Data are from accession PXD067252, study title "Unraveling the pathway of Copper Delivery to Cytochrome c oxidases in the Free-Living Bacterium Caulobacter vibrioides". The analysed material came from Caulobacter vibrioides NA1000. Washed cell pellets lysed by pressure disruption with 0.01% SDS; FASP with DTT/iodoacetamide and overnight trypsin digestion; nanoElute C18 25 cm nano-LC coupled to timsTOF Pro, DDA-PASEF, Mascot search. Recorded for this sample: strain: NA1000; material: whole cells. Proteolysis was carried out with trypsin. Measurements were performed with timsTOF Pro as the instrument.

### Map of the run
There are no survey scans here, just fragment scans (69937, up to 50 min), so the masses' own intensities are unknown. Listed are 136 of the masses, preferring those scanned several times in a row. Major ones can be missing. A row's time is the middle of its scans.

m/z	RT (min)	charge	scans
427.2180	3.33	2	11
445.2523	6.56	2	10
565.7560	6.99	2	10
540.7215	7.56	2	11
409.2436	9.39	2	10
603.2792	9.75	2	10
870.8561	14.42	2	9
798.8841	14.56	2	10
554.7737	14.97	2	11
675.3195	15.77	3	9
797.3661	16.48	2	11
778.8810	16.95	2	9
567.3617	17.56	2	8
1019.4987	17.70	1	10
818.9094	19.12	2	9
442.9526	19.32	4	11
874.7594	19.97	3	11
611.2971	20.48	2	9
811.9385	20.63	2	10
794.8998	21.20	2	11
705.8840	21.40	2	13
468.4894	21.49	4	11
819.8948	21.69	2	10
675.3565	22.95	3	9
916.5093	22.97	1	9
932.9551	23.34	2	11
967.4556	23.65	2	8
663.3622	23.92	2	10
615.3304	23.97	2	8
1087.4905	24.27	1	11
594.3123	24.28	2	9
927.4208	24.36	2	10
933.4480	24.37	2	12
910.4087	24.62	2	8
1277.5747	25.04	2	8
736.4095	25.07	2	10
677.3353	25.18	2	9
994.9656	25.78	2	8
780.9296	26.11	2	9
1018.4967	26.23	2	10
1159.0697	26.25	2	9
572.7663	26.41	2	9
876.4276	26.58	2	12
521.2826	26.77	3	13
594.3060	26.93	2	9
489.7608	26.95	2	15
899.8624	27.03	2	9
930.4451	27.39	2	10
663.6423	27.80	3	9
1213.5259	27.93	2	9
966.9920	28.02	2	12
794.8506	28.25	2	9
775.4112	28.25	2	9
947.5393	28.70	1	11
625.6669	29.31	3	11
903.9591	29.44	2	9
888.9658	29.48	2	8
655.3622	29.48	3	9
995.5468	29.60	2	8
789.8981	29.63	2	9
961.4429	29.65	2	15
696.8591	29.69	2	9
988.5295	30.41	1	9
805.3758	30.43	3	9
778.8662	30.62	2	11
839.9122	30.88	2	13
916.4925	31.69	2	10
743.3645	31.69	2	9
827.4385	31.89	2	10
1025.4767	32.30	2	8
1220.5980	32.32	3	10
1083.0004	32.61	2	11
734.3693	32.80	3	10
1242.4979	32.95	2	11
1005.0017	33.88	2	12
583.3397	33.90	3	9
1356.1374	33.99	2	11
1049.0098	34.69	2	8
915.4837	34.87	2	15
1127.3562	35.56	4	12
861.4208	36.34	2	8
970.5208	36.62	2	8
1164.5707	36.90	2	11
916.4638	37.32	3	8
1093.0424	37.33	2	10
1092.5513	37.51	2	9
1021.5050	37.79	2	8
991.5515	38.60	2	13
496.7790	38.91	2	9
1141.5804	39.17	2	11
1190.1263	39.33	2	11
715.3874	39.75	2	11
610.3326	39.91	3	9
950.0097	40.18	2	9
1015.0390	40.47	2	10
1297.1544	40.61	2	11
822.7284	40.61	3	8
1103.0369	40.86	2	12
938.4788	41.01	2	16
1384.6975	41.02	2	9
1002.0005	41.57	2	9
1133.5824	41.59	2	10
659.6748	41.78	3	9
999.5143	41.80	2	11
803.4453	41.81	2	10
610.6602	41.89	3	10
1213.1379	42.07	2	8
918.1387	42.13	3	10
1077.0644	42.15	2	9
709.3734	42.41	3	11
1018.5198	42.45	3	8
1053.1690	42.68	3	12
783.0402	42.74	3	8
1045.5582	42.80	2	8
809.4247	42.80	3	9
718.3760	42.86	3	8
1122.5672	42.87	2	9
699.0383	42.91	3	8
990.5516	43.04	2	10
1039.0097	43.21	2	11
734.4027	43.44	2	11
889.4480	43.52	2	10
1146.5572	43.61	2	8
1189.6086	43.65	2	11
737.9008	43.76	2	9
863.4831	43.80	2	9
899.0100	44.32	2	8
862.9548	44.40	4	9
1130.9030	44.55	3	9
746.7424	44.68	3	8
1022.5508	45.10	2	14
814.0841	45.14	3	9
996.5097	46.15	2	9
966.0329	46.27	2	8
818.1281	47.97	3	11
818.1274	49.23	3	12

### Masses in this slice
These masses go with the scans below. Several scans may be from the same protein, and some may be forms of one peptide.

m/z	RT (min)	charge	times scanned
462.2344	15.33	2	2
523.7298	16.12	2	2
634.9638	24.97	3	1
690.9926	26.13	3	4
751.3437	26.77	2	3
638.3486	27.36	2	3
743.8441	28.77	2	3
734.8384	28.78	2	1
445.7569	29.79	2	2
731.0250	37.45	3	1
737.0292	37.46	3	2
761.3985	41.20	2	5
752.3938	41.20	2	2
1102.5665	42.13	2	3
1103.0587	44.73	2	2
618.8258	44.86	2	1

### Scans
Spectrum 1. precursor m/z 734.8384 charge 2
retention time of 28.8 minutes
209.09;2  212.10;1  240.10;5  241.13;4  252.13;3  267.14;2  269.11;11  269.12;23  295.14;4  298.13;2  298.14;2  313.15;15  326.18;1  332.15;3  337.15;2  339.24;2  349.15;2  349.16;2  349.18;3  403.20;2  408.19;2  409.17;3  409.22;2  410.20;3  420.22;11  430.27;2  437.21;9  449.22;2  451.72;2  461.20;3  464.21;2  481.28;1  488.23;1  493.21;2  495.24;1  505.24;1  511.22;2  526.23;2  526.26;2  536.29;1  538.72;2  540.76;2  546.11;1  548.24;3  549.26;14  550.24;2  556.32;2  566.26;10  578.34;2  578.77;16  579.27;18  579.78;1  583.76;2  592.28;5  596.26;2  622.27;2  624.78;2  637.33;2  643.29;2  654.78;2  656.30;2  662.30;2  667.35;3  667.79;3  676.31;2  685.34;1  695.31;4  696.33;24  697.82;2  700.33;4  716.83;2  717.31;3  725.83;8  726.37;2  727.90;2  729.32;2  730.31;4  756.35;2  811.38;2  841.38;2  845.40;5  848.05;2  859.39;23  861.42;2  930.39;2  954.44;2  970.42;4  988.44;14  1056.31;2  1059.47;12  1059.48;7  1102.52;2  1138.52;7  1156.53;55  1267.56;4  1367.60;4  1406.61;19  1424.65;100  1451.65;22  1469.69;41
Leading candidate: TT[-18.0106]QPAEYFEASSR, 50%; or T[-18.0106]TQPAEYFEASSR, 40%
The fragments leave the site open.
Protein: TonB-dependent receptor (CCNA_03023, A0A0H3CAJ6)
Matched peaks (top candidate):
* 349.18 = y3
* 420.22 = y4
* 549.26 = y5
* 696.33 = y6
* 859.39 = y7
* 988.44 = y8
* 1059.47 = y9
* 1156.53 = y10
* 578.77 = y10^2+
* 1367.60 = y12
* 313.15 = b3
* 410.20 = b4
* 332.15 = y3-NH3
* 403.20 = y4-NH3
* 841.38 = y7-H2O
* 970.42 = y8-H2O
* 1138.52 = y10-H2O
* 1267.56 = y11-NH3
* 295.14 = b3-H2O
* 464.21 = b5-NH3
* 592.28 = b6-H2O
* 725.83 = precursor-H2O^2+
* 461.20 = PAEY internal
* 511.22 = AEYF internal
* 579.27 = y10^2+ iso1

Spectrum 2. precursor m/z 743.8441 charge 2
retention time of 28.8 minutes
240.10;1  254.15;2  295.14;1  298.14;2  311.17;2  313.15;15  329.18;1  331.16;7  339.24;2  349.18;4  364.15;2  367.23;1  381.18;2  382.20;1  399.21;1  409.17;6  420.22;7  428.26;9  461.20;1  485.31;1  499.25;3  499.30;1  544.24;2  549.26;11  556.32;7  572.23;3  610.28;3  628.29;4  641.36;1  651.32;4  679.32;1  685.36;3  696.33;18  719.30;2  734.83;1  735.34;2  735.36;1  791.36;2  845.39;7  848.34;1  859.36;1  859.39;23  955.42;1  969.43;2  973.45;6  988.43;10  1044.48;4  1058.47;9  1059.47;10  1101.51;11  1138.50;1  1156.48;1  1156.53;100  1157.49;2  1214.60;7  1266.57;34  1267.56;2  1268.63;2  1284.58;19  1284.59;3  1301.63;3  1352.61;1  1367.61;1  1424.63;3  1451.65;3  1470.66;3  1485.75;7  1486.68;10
Leading candidate: TTQPAEYFEASSR, 99%
Protein: TonB-dependent receptor (CCNA_03023, A0A0H3CAJ6)
Matched peaks:
* 349.18 = y3
* 420.22 = y4
* 549.26 = y5
* 696.33 = y6
* 859.39 = y7
* 988.43 = y8
* 1059.47 = y9
* 1156.53 = y10
* 1284.58 = y11
* 331.16 = b3
* 499.25 = b5
* 628.29 = b6
* 791.36 = b7
* 1138.50 = b10
* 1266.57 = y11-H2O
* 1267.56 = y11-NH3
* 313.15 = b3-H2O
* 610.28 = b6-H2O
* 734.83 = precursor-H2O^2+
* 735.34 = precursor-NH3^2+
* 1486.68 = precursor
* 298.14 = PAE internal
* 364.15 = AEY internal
* 461.20 = PAEY internal

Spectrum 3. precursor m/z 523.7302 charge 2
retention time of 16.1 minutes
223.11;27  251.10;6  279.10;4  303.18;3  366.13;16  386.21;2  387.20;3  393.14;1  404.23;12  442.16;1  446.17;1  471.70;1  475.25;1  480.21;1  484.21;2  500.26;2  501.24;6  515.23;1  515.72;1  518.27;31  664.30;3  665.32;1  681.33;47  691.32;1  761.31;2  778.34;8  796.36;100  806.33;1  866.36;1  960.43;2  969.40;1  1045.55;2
Leading candidate: SYDYNTGAR, 99%
Protein: TonB-dependent receptor (CCNA_03023, A0A0H3CAJ6)
Matched peaks:
* 303.18 = y3
* 404.23 = y4
* 518.27 = y5
* 681.33 = y6
* 796.36 = y7
* 480.21 = y8^2+
* 251.10 = b2
* 366.13 = b3
* 386.21 = y4-H2O
* 387.20 = y4-NH3
* 500.26 = y5-H2O
* 501.24 = y5-NH3
* 664.30 = y6-NH3
* 471.70 = y8-NH3^2+
* 223.11 = a2
* 279.10 = YD internal
* 393.14 = DYN internal

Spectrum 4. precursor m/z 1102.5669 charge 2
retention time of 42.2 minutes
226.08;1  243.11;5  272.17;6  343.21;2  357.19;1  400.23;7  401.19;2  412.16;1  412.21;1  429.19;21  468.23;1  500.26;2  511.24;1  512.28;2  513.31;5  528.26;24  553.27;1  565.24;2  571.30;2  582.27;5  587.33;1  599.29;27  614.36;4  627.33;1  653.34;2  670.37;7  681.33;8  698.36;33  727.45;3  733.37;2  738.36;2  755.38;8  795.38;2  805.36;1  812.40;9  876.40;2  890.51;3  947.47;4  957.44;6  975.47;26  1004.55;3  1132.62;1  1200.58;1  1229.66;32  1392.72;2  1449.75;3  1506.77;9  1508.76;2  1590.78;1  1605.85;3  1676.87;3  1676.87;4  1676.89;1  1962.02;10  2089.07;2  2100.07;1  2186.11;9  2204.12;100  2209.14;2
Leading candidate: NQWVAVGGYPGANYLTLGAPR, 99%
Protein: TonB-dependent receptor (CCNA_03023, A0A0H3CAJ6)
Matched peaks:
* 272.17 = y2
* 343.21 = y3
* 400.23 = y4
* 513.31 = y5
* 614.36 = y6
* 727.45 = y7
* 890.51 = y8
* 1004.55 = y9
* 1132.62 = y11
* 1229.66 = y12
* 1392.72 = y13
* 1449.75 = y14
* 1506.77 = y15
* 1605.85 = y16
* 1676.87 = y17
* 1962.02 = y19
* 243.11 = b2
* 429.19 = b3
* 528.26 = b4
* 599.29 = b5
* 698.36 = b6
* 755.38 = b7
* 812.40 = b8
* 975.47 = b9
* 1200.58 = b12
* 1590.78 = b15
* 226.08 = b2-NH3
* 412.16 = b3-NH3
* 582.27 = b5-NH3
* 681.33 = b6-NH3
* 738.36 = b7-NH3
* 795.38 = b8-NH3
* 401.19 = a3
* 500.26 = a4
* 571.30 = a5
* 670.37 = a6
* 947.47 = a9
* 2204.12 = precursor
* 357.19 = WVA internal

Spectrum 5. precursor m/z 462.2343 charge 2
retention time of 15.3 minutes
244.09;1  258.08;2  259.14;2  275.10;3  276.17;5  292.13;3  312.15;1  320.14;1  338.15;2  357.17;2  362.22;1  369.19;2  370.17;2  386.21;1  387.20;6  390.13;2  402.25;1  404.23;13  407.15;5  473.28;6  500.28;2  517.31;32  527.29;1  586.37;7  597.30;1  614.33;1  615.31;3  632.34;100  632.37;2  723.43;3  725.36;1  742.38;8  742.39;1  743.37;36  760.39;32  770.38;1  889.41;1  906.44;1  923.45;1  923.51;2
Leading candidate: YQDIQTR, 99%
Protein: TonB-dependent receptor (CCNA_03023, A0A0H3CAJ6)
Matched peaks:
* 276.17 = y2
* 404.23 = y3
* 517.31 = y4
* 632.34 = y5
* 760.39 = y6
* 292.13 = b2
* 407.15 = b3
* 259.14 = y2-NH3
* 386.21 = y3-H2O
* 387.20 = y3-NH3
* 500.28 = y4-NH3
* 614.33 = y5-H2O
* 615.31 = y5-NH3
* 742.38 = y6-H2O
* 743.37 = y6-NH3
* 275.10 = b2-NH3
* 390.13 = b3-NH3
* 923.45 = precursor
* 244.09 = QD internal
* 357.17 = QDI internal

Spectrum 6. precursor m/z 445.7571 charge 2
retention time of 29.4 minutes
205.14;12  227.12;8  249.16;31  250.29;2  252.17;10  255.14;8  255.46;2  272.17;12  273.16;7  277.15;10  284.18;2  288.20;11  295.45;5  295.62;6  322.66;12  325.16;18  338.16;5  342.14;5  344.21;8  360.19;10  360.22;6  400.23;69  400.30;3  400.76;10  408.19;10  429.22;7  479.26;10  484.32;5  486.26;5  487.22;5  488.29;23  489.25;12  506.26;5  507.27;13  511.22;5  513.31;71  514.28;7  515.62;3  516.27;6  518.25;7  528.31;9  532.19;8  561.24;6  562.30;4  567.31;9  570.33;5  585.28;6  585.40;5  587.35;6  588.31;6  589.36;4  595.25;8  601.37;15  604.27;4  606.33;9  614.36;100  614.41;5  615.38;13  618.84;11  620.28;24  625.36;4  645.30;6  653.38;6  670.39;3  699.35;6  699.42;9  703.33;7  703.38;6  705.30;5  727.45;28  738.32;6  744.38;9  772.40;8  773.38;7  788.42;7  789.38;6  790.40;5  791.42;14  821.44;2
Against scan 4, the neutral mass is about 1313.62 Da lighter. Shared peaks include scan 4's y2, y4, y5, y6 and y7. Shifted by that mass: scan 4's b15 to 277.15 (b2 here).
Leading candidate: YLTLGAPR, 99%
Protein: TonB-dependent receptor (CCNA_03023, A0A0H3CAJ6)
Matched peaks:
* 272.17 = y2
* 400.23 = y4
* 513.31 = y5
* 614.36 = y6
* 727.45 = y7
* 277.15 = b2
* 255.14 = y2-NH3
* 360.19 = b3-H2O
* 249.16 = a2

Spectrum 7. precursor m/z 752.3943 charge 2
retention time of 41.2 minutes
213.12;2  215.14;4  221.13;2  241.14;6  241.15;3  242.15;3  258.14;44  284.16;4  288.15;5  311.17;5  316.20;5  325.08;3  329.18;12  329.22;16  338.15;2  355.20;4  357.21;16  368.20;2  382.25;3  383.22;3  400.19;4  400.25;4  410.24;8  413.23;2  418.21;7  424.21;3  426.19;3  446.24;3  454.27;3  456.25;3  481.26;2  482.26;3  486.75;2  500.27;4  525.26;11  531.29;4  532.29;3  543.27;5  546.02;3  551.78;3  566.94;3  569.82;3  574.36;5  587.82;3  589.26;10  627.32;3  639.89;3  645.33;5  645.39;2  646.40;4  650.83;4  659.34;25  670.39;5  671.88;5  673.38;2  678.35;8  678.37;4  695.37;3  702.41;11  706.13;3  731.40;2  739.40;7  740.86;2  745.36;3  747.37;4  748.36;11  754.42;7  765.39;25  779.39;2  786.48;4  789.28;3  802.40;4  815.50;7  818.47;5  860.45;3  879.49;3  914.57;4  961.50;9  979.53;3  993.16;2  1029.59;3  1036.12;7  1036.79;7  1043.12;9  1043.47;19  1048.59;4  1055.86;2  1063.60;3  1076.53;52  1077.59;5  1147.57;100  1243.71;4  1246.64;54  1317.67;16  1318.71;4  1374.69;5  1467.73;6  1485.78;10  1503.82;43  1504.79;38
Leading candidate: SVAVADT[-18.0106]LSFLNER, 85%
Protein: TonB-dependent receptor (CCNA_03023, A0A0H3CAJ6)
Matched peaks:
* 418.21 = y3
* 531.29 = y4
* 678.35 = y5
* 765.39 = y6
* 961.50 = y8
* 481.26 = y8^2+
* 1076.53 = y9
* 1147.57 = y10
* 1246.64 = y11
* 1317.67 = y12
* 659.34 = y12^2+
* 258.14 = b3
* 357.21 = b4
* 543.27 = b6
* 739.40 = b8
* 400.19 = y3-H2O
* 747.37 = y6-H2O
* 748.36 = y6-NH3
* 860.45 = y7-H2O
* 650.83 = y12-NH3^2+
* 410.24 = b5-H2O
* 525.26 = b6-H2O
* 329.22 = a4
* 242.15 = AVA internal
* 284.16 = T[-18.0106]LS internal

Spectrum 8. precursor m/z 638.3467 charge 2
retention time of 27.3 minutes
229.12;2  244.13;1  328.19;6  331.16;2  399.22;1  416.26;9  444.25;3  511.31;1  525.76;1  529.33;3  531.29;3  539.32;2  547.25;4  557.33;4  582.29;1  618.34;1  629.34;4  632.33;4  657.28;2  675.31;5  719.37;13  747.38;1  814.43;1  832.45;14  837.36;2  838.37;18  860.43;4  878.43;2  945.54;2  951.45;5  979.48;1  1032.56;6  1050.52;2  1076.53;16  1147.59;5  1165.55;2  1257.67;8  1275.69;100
Leading candidate: KDSILSTDAGLR, 99%
Protein: TonB-dependent receptor (CCNA_03023, A0A0H3CAJ6)
Matched peaks:
* 416.26 = y4
* 531.29 = y5
* 632.33 = y6
* 719.37 = y7
* 832.45 = y8
* 945.54 = y9
* 1032.56 = y10
* 1147.59 = y11
* 244.13 = b2
* 331.16 = b3
* 444.25 = b4
* 557.33 = b5
* 860.43 = b8
* 814.43 = y8-H2O
* 539.32 = b5-H2O
* 529.33 = a5
* 629.34 = precursor-H2O^2+
* 1275.69 = precursor

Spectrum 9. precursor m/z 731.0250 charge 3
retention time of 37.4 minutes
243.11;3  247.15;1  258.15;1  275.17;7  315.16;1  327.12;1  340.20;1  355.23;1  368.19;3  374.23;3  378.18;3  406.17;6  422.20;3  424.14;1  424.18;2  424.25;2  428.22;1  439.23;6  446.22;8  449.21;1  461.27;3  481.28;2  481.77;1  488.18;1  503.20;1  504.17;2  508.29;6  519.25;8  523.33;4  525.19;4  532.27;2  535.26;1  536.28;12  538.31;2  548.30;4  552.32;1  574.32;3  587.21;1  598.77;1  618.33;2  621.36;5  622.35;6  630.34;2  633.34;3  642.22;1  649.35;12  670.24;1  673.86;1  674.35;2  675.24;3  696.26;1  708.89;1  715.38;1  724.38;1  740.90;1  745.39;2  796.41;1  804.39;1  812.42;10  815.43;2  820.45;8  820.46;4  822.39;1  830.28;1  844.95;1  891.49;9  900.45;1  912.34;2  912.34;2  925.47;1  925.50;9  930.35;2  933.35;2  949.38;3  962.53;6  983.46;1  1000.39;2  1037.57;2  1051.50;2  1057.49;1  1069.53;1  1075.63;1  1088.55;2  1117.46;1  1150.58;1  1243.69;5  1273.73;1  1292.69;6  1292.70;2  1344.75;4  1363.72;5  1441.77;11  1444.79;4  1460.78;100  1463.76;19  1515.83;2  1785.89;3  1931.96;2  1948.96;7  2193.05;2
Leading candidate: NGAYD[-18.0106]GDATTPALAAVFKPSDK, 35%; or NGAYDGDAT[-18.0106]TPALAAVFKPSDK, 30%; or NGAYDGD[-18.0106]ATTPALAAVFKPSDK, 20%
The fragments leave the site open.
Protein: TonB-dependent receptor (CCNA_03023, A0A0H3CAJ6)
Matched peaks (top candidate):
* 446.22 = y4
* 574.32 = y5
* 820.45 = y7
* 891.49 = y8
* 962.53 = y9
* 481.77 = y9^2+
* 1075.63 = y10
* 538.31 = y10^2+
* 1243.69 = y12
* 622.35 = y12^2+
* 1344.75 = y13
* 844.95 = y17^2+
* 1785.89 = y18
* 1948.96 = y19
* 243.11 = b3
* 406.17 = b4
* 675.24 = b7
* 428.22 = y4-H2O
* 1931.96 = y19-NH3
* 830.28 = b9-NH3
* 930.35 = b10-H2O
* 378.18 = a4

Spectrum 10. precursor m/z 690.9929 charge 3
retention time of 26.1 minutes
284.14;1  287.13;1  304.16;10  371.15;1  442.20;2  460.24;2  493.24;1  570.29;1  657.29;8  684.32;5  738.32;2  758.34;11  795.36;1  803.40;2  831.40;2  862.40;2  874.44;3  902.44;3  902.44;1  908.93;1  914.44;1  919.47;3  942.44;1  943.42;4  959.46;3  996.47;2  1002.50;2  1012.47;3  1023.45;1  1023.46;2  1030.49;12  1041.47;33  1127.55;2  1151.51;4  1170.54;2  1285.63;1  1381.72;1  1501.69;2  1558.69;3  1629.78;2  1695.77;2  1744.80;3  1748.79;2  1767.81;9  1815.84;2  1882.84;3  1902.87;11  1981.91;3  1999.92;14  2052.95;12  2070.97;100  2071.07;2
Leading candidate: APSADKNFAQPWTHTDER, 99%
Protein: TonB-dependent receptor (CCNA_03023, A0A0H3CAJ6)
Matched peaks:
* 304.16 = y2
* 657.29 = y5
* 758.34 = y6
* 1041.47 = y8
* 1501.69 = y12
* 1629.78 = y13
* 1744.80 = y14
* 1815.84 = y15
* 1902.87 = y16
* 1999.92 = y17
* 442.20 = b5
* 570.29 = b6
* 831.40 = b8
* 902.44 = b9
* 1030.49 = b10
* 1127.55 = b11
* 1767.81 = b16
* 287.13 = y2-NH3
* 1023.46 = y8-H2O
* 943.42 = y16-NH3^2+
* 1981.91 = y17-H2O
* 803.40 = a8
* 874.44 = a9
* 1002.50 = a10
* 2070.97 = precursor
* 284.14 = PW internal
* 371.15 = PSAD internal
* 738.32 = PWTHTD internal

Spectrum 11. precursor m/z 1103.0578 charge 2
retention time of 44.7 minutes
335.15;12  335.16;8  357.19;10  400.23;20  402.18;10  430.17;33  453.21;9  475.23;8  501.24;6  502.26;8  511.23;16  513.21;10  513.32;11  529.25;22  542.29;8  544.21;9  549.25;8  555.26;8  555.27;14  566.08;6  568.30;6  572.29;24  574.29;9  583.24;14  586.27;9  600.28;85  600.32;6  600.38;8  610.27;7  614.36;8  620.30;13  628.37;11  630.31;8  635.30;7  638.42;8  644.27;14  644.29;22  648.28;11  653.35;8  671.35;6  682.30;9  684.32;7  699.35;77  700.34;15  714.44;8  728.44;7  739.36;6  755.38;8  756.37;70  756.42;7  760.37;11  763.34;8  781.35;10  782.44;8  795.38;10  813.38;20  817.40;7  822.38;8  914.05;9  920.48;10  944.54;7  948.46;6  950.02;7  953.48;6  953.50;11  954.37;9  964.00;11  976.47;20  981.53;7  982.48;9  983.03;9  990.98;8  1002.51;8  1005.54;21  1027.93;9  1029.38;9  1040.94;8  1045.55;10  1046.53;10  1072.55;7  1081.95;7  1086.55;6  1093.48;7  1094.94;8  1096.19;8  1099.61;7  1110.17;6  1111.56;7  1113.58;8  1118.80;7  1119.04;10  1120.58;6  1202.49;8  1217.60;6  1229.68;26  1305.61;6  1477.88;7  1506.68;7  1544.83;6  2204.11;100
Relative to scan 4, this peptide measures about 0.98 Da heavier. Shared peaks include that scan's y4, y5, y6 and y12. Shifted by that mass: that scan's b3 to 430.17, b4 to 529.25, b5 to 600.28, b6 to 699.35, b7 to 756.37.
Leading candidate: N[+0.9840]QWVAVGGYPGANYLTLGAPR, 90%; or NQ[+0.9840]WVAVGGYPGANYLTLGAPR, 5%
The fragments leave the site open.
Protein: TonB-dependent receptor (CCNA_03023, A0A0H3CAJ6)
Matched peaks (top candidate):
* 400.23 = y4
* 513.32 = y5
* 614.36 = y6
* 1229.68 = y12
* 981.53 = y19^2+
* 1045.55 = y20^2+
* 430.17 = b3
* 529.25 = b4
* 600.28 = b5
* 699.35 = b6
* 756.37 = b7
* 813.38 = b8
* 976.47 = b9
* 511.23 = b4-H2O
* 583.24 = b5-NH3
* 739.36 = b7-NH3
* 795.38 = b8-H2O
* 402.18 = a3
* 572.29 = a5
* 671.35 = a6
* 948.46 = a9
* 357.19 = WVA internal

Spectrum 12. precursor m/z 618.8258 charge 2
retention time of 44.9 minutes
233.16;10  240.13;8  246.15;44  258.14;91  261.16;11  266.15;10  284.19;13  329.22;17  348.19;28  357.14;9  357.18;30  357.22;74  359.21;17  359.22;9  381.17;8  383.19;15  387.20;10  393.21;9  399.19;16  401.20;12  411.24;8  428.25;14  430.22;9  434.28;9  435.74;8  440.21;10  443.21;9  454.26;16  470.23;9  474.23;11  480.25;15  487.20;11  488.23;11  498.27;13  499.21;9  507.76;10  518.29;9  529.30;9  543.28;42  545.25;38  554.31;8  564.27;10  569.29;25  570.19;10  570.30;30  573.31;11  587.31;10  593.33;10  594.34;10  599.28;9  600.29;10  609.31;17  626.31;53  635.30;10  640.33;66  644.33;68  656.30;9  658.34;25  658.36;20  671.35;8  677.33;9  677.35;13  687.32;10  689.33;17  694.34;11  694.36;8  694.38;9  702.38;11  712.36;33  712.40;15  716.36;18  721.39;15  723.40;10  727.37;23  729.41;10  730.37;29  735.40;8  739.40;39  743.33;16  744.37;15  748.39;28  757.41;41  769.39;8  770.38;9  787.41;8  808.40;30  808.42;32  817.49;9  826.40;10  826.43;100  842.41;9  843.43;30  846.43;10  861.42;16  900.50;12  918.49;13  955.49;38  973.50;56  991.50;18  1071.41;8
Relative to scan 7, this peptide measures about 267.14 Da lighter. The peaks in common include scan 7's b3, b4 and b6. Moved by the same mass: scan 7's y8 to 694.38 (y6 here).
Leading candidate: SVAVADTLSFLN, 99%
Protein: TonB-dependent receptor (CCNA_03023, A0A0H3CAJ6)
Matched peaks:
* 246.15 = y2
* 393.21 = y3
* 480.25 = y4
* 593.33 = y5
* 694.38 = y6
* 258.14 = b3
* 357.22 = b4
* 428.25 = b5
* 543.28 = b6
* 644.33 = b7
* 757.41 = b8
* 991.50 = b10
* 677.35 = y6-NH3
* 626.31 = b7-H2O
* 739.40 = b8-H2O
* 826.43 = b9-H2O
* 973.50 = b10-H2O
* 329.22 = a4
* 729.41 = a8
* 348.19 = LSF internal
* 357.18 = AVAD internal

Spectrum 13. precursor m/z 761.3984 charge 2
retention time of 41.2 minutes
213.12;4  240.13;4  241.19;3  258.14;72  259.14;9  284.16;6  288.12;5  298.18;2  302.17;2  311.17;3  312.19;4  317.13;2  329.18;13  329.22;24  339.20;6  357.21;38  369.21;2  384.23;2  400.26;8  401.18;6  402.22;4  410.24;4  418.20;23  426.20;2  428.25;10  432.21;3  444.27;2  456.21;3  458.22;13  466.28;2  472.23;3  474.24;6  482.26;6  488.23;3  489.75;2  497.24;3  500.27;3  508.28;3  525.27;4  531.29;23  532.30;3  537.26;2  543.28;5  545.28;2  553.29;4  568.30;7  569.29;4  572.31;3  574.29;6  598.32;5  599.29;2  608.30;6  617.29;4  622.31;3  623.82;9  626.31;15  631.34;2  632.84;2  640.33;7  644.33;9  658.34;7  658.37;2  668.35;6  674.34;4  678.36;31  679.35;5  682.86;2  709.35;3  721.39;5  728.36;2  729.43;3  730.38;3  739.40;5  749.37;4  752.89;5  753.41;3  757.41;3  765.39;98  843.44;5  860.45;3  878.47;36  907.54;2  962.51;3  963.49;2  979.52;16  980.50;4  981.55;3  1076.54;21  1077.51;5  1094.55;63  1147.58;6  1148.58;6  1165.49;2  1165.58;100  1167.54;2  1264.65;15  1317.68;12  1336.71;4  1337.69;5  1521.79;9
Against scan 7, this peptide measures about 18.01 Da heavier. The peaks in common include that scan's b3, b4, b6, y3, y4, y5 and y6. Shifted by that mass: that scan's b8 to 757.41, y8 to 979.52, y9 to 1094.55, y10 to 1165.58, y11 to 1264.65.
Leading candidate: SVAVADTLSFLNER, 99%
Protein: TonB-dependent receptor (CCNA_03023, A0A0H3CAJ6)
Matched peaks:
* 418.20 = y3
* 531.29 = y4
* 678.36 = y5
* 765.39 = y6
* 878.47 = y7
* 979.52 = y8
* 1094.55 = y9
* 1165.58 = y10
* 1264.65 = y11
* 632.84 = y11^2+
* 668.35 = y12^2+
* 258.14 = b3
* 357.21 = b4
* 428.25 = b5
* 543.28 = b6
* 644.33 = b7
* 757.41 = b8
* 401.18 = y3-NH3
* 860.45 = y7-H2O
* 1076.54 = y9-H2O
* 1077.51 = y9-NH3
* 1147.58 = y10-H2O
* 574.29 = y10-H2O^2+
* 623.82 = y11-H2O^2+
* 1317.68 = y12-H2O
* 240.13 = b3-H2O
* 339.20 = b4-H2O
* 410.24 = b5-H2O
* 525.27 = b6-H2O
* 626.31 = b7-H2O
* 739.40 = b8-H2O
* 329.22 = a4
* 400.26 = a5
* 752.89 = precursor-NH3^2+
* 1521.79 = precursor
* 284.16 = TLS-H2O internal
* 288.12 = ADT internal
* 302.17 = TLS internal
* 1148.58 = y10-H2O iso1

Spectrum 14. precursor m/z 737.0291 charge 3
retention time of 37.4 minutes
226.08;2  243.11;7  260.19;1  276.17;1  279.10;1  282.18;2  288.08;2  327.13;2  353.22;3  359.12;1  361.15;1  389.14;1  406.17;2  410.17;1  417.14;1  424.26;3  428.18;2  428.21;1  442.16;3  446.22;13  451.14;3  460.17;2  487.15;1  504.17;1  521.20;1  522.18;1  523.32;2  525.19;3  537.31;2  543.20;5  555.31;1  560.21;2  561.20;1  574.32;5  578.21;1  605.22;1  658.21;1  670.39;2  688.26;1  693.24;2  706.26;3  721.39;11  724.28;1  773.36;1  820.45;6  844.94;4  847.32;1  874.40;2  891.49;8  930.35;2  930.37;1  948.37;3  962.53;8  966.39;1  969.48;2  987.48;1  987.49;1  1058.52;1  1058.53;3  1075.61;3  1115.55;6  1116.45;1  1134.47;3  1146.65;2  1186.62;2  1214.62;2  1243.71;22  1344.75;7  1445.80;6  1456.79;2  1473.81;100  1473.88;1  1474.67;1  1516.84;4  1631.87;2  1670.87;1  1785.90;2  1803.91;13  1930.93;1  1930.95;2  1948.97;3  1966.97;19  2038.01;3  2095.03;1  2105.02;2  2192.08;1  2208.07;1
Leading candidate: NGAYDGDATTPALAAVFKPSDK, 99%
Protein: TonB-dependent receptor (CCNA_03023, A0A0H3CAJ6)
Matched peaks:
* 446.22 = y4
* 574.32 = y5
* 721.39 = y6
* 820.45 = y7
* 891.49 = y8
* 962.53 = y9
* 1075.61 = y10
* 1146.65 = y11
* 1243.71 = y12
* 1344.75 = y13
* 1445.80 = y14
* 1516.84 = y15
* 1631.87 = y16
* 844.94 = y17^2+
* 1803.91 = y18
* 1966.97 = y19
* 2038.01 = y20
* 2095.03 = y21
* 243.11 = b3
* 406.17 = b4
* 521.20 = b5
* 693.24 = b7
* 966.39 = b10
* 1134.47 = b12
* 428.21 = y4-H2O
* 1670.87 = y17-H2O
* 1785.90 = y18-H2O
* 1948.97 = y19-H2O
* 226.08 = b3-NH3
* 389.14 = b4-NH3
* 504.17 = b5-NH3
* 560.21 = b6-H2O
* 561.20 = b6-NH3
* 847.32 = b9-H2O
* 948.37 = b10-H2O
* 1116.45 = b12-H2O
* 276.17 = FK internal
* 279.10 = YD internal
* 282.18 = PAL internal
* 288.08 = DGD internal
* 353.22 = PALA internal
* 359.12 = DGDA internal
* 424.26 = PALAA internal
* 451.14 = YDGD internal
* 523.32 = PALAAV internal
Probable co-eluting peptide: RDLQMETLAGVLK (2+), giving y2 260.19, b6 773.36, b7 874.40, b8 987.49, b9 1058.53, b10 1115.55, b11 1214.62

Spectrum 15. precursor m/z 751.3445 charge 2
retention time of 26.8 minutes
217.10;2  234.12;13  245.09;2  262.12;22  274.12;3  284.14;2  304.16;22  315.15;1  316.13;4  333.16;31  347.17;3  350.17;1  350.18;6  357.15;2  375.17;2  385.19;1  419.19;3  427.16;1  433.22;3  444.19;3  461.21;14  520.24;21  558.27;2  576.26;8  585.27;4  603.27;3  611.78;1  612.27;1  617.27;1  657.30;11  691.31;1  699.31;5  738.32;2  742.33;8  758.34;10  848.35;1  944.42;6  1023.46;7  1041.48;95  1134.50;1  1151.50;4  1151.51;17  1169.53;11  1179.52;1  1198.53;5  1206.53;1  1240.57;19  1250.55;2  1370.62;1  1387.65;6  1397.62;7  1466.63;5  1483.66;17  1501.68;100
Relative to scan 10, this peptide measures about 569.28 Da lighter. The peaks in common include that scan's y2, y5, y6 and y8. Shifted by that mass: that scan's b8 to 262.12 (b2 here), b9 to 333.16 (b3 here), b10 to 461.21 (b4 here), b11 to 558.27 (b5 here), b16 to 1198.53 (b10 here).
Leading candidate: NFAQPWTHTDER, 99%
Protein: TonB-dependent receptor (CCNA_03023, A0A0H3CAJ6)
Matched peaks:
* 304.16 = y2
* 419.19 = y3
* 520.24 = y4
* 657.30 = y5
* 758.34 = y6
* 944.42 = y7
* 1041.48 = y8
* 1169.53 = y9
* 585.27 = y9^2+
* 1240.57 = y10
* 1387.65 = y11
* 262.12 = b2
* 333.16 = b3
* 461.21 = b4
* 558.27 = b5
* 1198.53 = b10
* 1023.46 = y8-H2O
* 1151.51 = y9-H2O
* 576.26 = y9-H2O^2+
* 611.78 = y10-H2O^2+
* 612.27 = y10-NH3^2+
* 1370.62 = y11-NH3
* 245.09 = b2-NH3
* 315.15 = b3-H2O
* 316.13 = b3-NH3
* 444.19 = b4-NH3
* 234.12 = a2
* 433.22 = a4
* 742.33 = precursor-H2O^2+
* 1501.68 = precursor
* 347.17 = FAQ internal
* 738.32 = PWTHTD internal

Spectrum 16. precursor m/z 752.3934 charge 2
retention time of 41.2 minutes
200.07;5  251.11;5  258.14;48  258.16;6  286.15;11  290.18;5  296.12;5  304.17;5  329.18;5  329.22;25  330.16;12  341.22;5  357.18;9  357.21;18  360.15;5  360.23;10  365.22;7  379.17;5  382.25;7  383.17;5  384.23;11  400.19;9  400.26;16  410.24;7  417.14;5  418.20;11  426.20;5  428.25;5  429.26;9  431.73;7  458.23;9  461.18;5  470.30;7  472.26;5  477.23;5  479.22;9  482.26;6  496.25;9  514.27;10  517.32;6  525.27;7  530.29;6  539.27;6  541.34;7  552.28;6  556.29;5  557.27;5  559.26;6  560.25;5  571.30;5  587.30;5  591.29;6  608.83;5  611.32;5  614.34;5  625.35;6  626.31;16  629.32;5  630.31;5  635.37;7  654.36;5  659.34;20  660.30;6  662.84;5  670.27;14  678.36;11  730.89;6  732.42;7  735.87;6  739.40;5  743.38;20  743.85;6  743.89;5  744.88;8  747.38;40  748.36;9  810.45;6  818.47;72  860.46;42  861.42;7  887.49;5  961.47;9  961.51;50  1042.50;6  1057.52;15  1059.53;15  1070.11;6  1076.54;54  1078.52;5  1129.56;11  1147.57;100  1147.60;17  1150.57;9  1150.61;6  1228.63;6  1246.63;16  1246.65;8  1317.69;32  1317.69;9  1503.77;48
Same precursor as scan 7 and at about the same time. A modification may sit on another residue here, which would move the fragments between the two sites. Recurring here: scan 7's y3, y5, y8, y9, y10, y11, y12 and y12^2+.
Leading candidate: SVAVADTLS[-18.0106]FLNER, 80%; or SVAVADTLSFLNE[-18.0106]R, 10%
The fragments leave the site open.
Protein: TonB-dependent receptor (CCNA_03023, A0A0H3CAJ6)
Matched peaks (top candidate):
* 304.17 = y2
* 418.20 = y3
* 678.36 = y5
* 747.38 = y6
* 860.46 = y7
* 961.51 = y8
* 1076.54 = y9
* 1147.57 = y10
* 1246.65 = y11
* 1317.69 = y12
* 659.34 = y12^2+
* 258.14 = b3
* 357.21 = b4
* 428.25 = b5
* 286.15 = y2-H2O
* 400.19 = y3-H2O
* 514.27 = y4-NH3
* 472.26 = y8-H2O^2+
* 1059.53 = y9-NH3
* 1129.56 = y10-H2O
* 1228.63 = y11-H2O
* 410.24 = b5-H2O
* 525.27 = b6-H2O
* 626.31 = b7-H2O
* 739.40 = b8-H2O
* 329.22 = a4
* 400.26 = a5
* 743.38 = precursor-H2O^2+
* 743.89 = precursor-NH3^2+
* 1503.77 = precursor
* 341.22 = VAVA internal
* 357.18 = LNE internal

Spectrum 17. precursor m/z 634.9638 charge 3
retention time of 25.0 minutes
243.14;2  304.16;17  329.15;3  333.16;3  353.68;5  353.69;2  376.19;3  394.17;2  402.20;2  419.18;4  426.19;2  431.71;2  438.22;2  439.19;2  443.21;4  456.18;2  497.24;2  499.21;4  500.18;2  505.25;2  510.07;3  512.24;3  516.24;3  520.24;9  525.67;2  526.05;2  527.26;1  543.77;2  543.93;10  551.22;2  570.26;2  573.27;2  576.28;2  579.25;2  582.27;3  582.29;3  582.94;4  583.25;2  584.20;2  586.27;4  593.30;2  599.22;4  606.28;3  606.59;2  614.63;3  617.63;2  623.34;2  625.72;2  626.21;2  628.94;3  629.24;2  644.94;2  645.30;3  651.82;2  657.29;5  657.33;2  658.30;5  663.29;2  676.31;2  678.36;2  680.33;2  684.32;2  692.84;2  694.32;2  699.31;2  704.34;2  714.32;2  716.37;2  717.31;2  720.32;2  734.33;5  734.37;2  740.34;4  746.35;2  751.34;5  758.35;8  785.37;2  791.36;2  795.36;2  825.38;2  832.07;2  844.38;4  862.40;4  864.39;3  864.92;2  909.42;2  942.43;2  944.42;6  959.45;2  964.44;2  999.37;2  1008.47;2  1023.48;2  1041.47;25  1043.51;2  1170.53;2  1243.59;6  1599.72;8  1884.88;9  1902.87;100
Compared with scan 10, the neutral mass is about 168.09 Da lighter. The peaks in common include that scan's y2, y5, y6 and y8. Moved by the same mass: scan 10's b6 to 402.20 (b4 here), b9 to 734.33 (b7 here), b10 to 862.40 (b8 here), b11 to 959.45 (b9 here), b16 to 1599.72 (b14 here).
Leading candidate: SADKNFAQPWTHTDER, 99%
Protein: TonB-dependent receptor (CCNA_03023, A0A0H3CAJ6)
Matched peaks:
* 304.16 = y2
* 419.18 = y3
* 520.24 = y4
* 657.29 = y5
* 329.15 = y5^2+
* 758.35 = y6
* 944.42 = y7
* 1041.47 = y8
* 694.32 = y11^2+
* 751.34 = y12^2+
* 582.27 = y14^3+
* 402.20 = b4
* 516.24 = b5
* 734.33 = b7
* 862.40 = b8
* 431.71 = b8^2+
* 959.45 = b9
* 573.27 = b10^2+
* 1599.72 = b14
* 740.34 = y6-H2O
* 1023.48 = y8-H2O
* 512.24 = y8-H2O^2+
* 864.39 = y14-NH3^2+
* 499.21 = b5-NH3
* 645.30 = b6-H2O
* 717.31 = b7-NH3
* 844.38 = b8-H2O
* 942.43 = b9-NH3
* 791.36 = b14-H2O^2+
* 1902.87 = precursor

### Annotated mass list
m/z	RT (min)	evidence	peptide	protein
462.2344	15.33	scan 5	YQDIQTR	TonB-dependent receptor (A0A0H3CAJ6)
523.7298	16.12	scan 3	SYDYNTGAR	TonB-dependent receptor (A0A0H3CAJ6)
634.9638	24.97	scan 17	SADKNFAQPWTHTDER	TonB-dependent receptor (A0A0H3CAJ6)
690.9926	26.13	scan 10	APSADKNFAQPWTHTDER	TonB-dependent receptor (A0A0H3CAJ6)
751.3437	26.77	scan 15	NFAQPWTHTDER	TonB-dependent receptor (A0A0H3CAJ6)
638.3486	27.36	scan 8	KDSILSTDAGLR	TonB-dependent receptor (A0A0H3CAJ6)
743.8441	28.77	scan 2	TTQPAEYFEASSR	TonB-dependent receptor (A0A0H3CAJ6)
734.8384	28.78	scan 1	TT[-18.0106]QPAEYFEASSR (site uncertain)	TonB-dependent receptor (A0A0H3CAJ6)
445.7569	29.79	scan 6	YLTLGAPR	TonB-dependent receptor (A0A0H3CAJ6)
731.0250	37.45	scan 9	NGAYD[-18.0106]GDATTPALAAVFKPSDK (site uncertain)	TonB-dependent receptor (A0A0H3CAJ6)
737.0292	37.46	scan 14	NGAYDGDATTPALAAVFKPSDK	TonB-dependent receptor (A0A0H3CAJ6)
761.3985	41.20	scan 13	SVAVADTLSFLNER	TonB-dependent receptor (A0A0H3CAJ6)
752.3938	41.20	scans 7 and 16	SVAVADT[-18.0106]LSFLNER	TonB-dependent receptor (A0A0H3CAJ6)
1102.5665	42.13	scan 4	NQWVAVGGYPGANYLTLGAPR	TonB-dependent receptor (A0A0H3CAJ6)
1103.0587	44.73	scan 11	N[+0.9840]QWVAVGGYPGANYLTLGAPR (site uncertain)	TonB-dependent receptor (A0A0H3CAJ6)
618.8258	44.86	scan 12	SVAVADTLSFLN	TonB-dependent receptor (A0A0H3CAJ6)

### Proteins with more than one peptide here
- Scans 1, 2, 3, 4, 5, 6, 7, 8, 9, 10, 11, 12, 13, 14, 15, 16 and 17: 12 peptides of TonB-dependent receptor (CCNA_03023, A0A0H3CAJ6). These scans cover residues 277-294, 348-359, 430-443, 452-489, 550-562 and 691-711 of its 721 residues.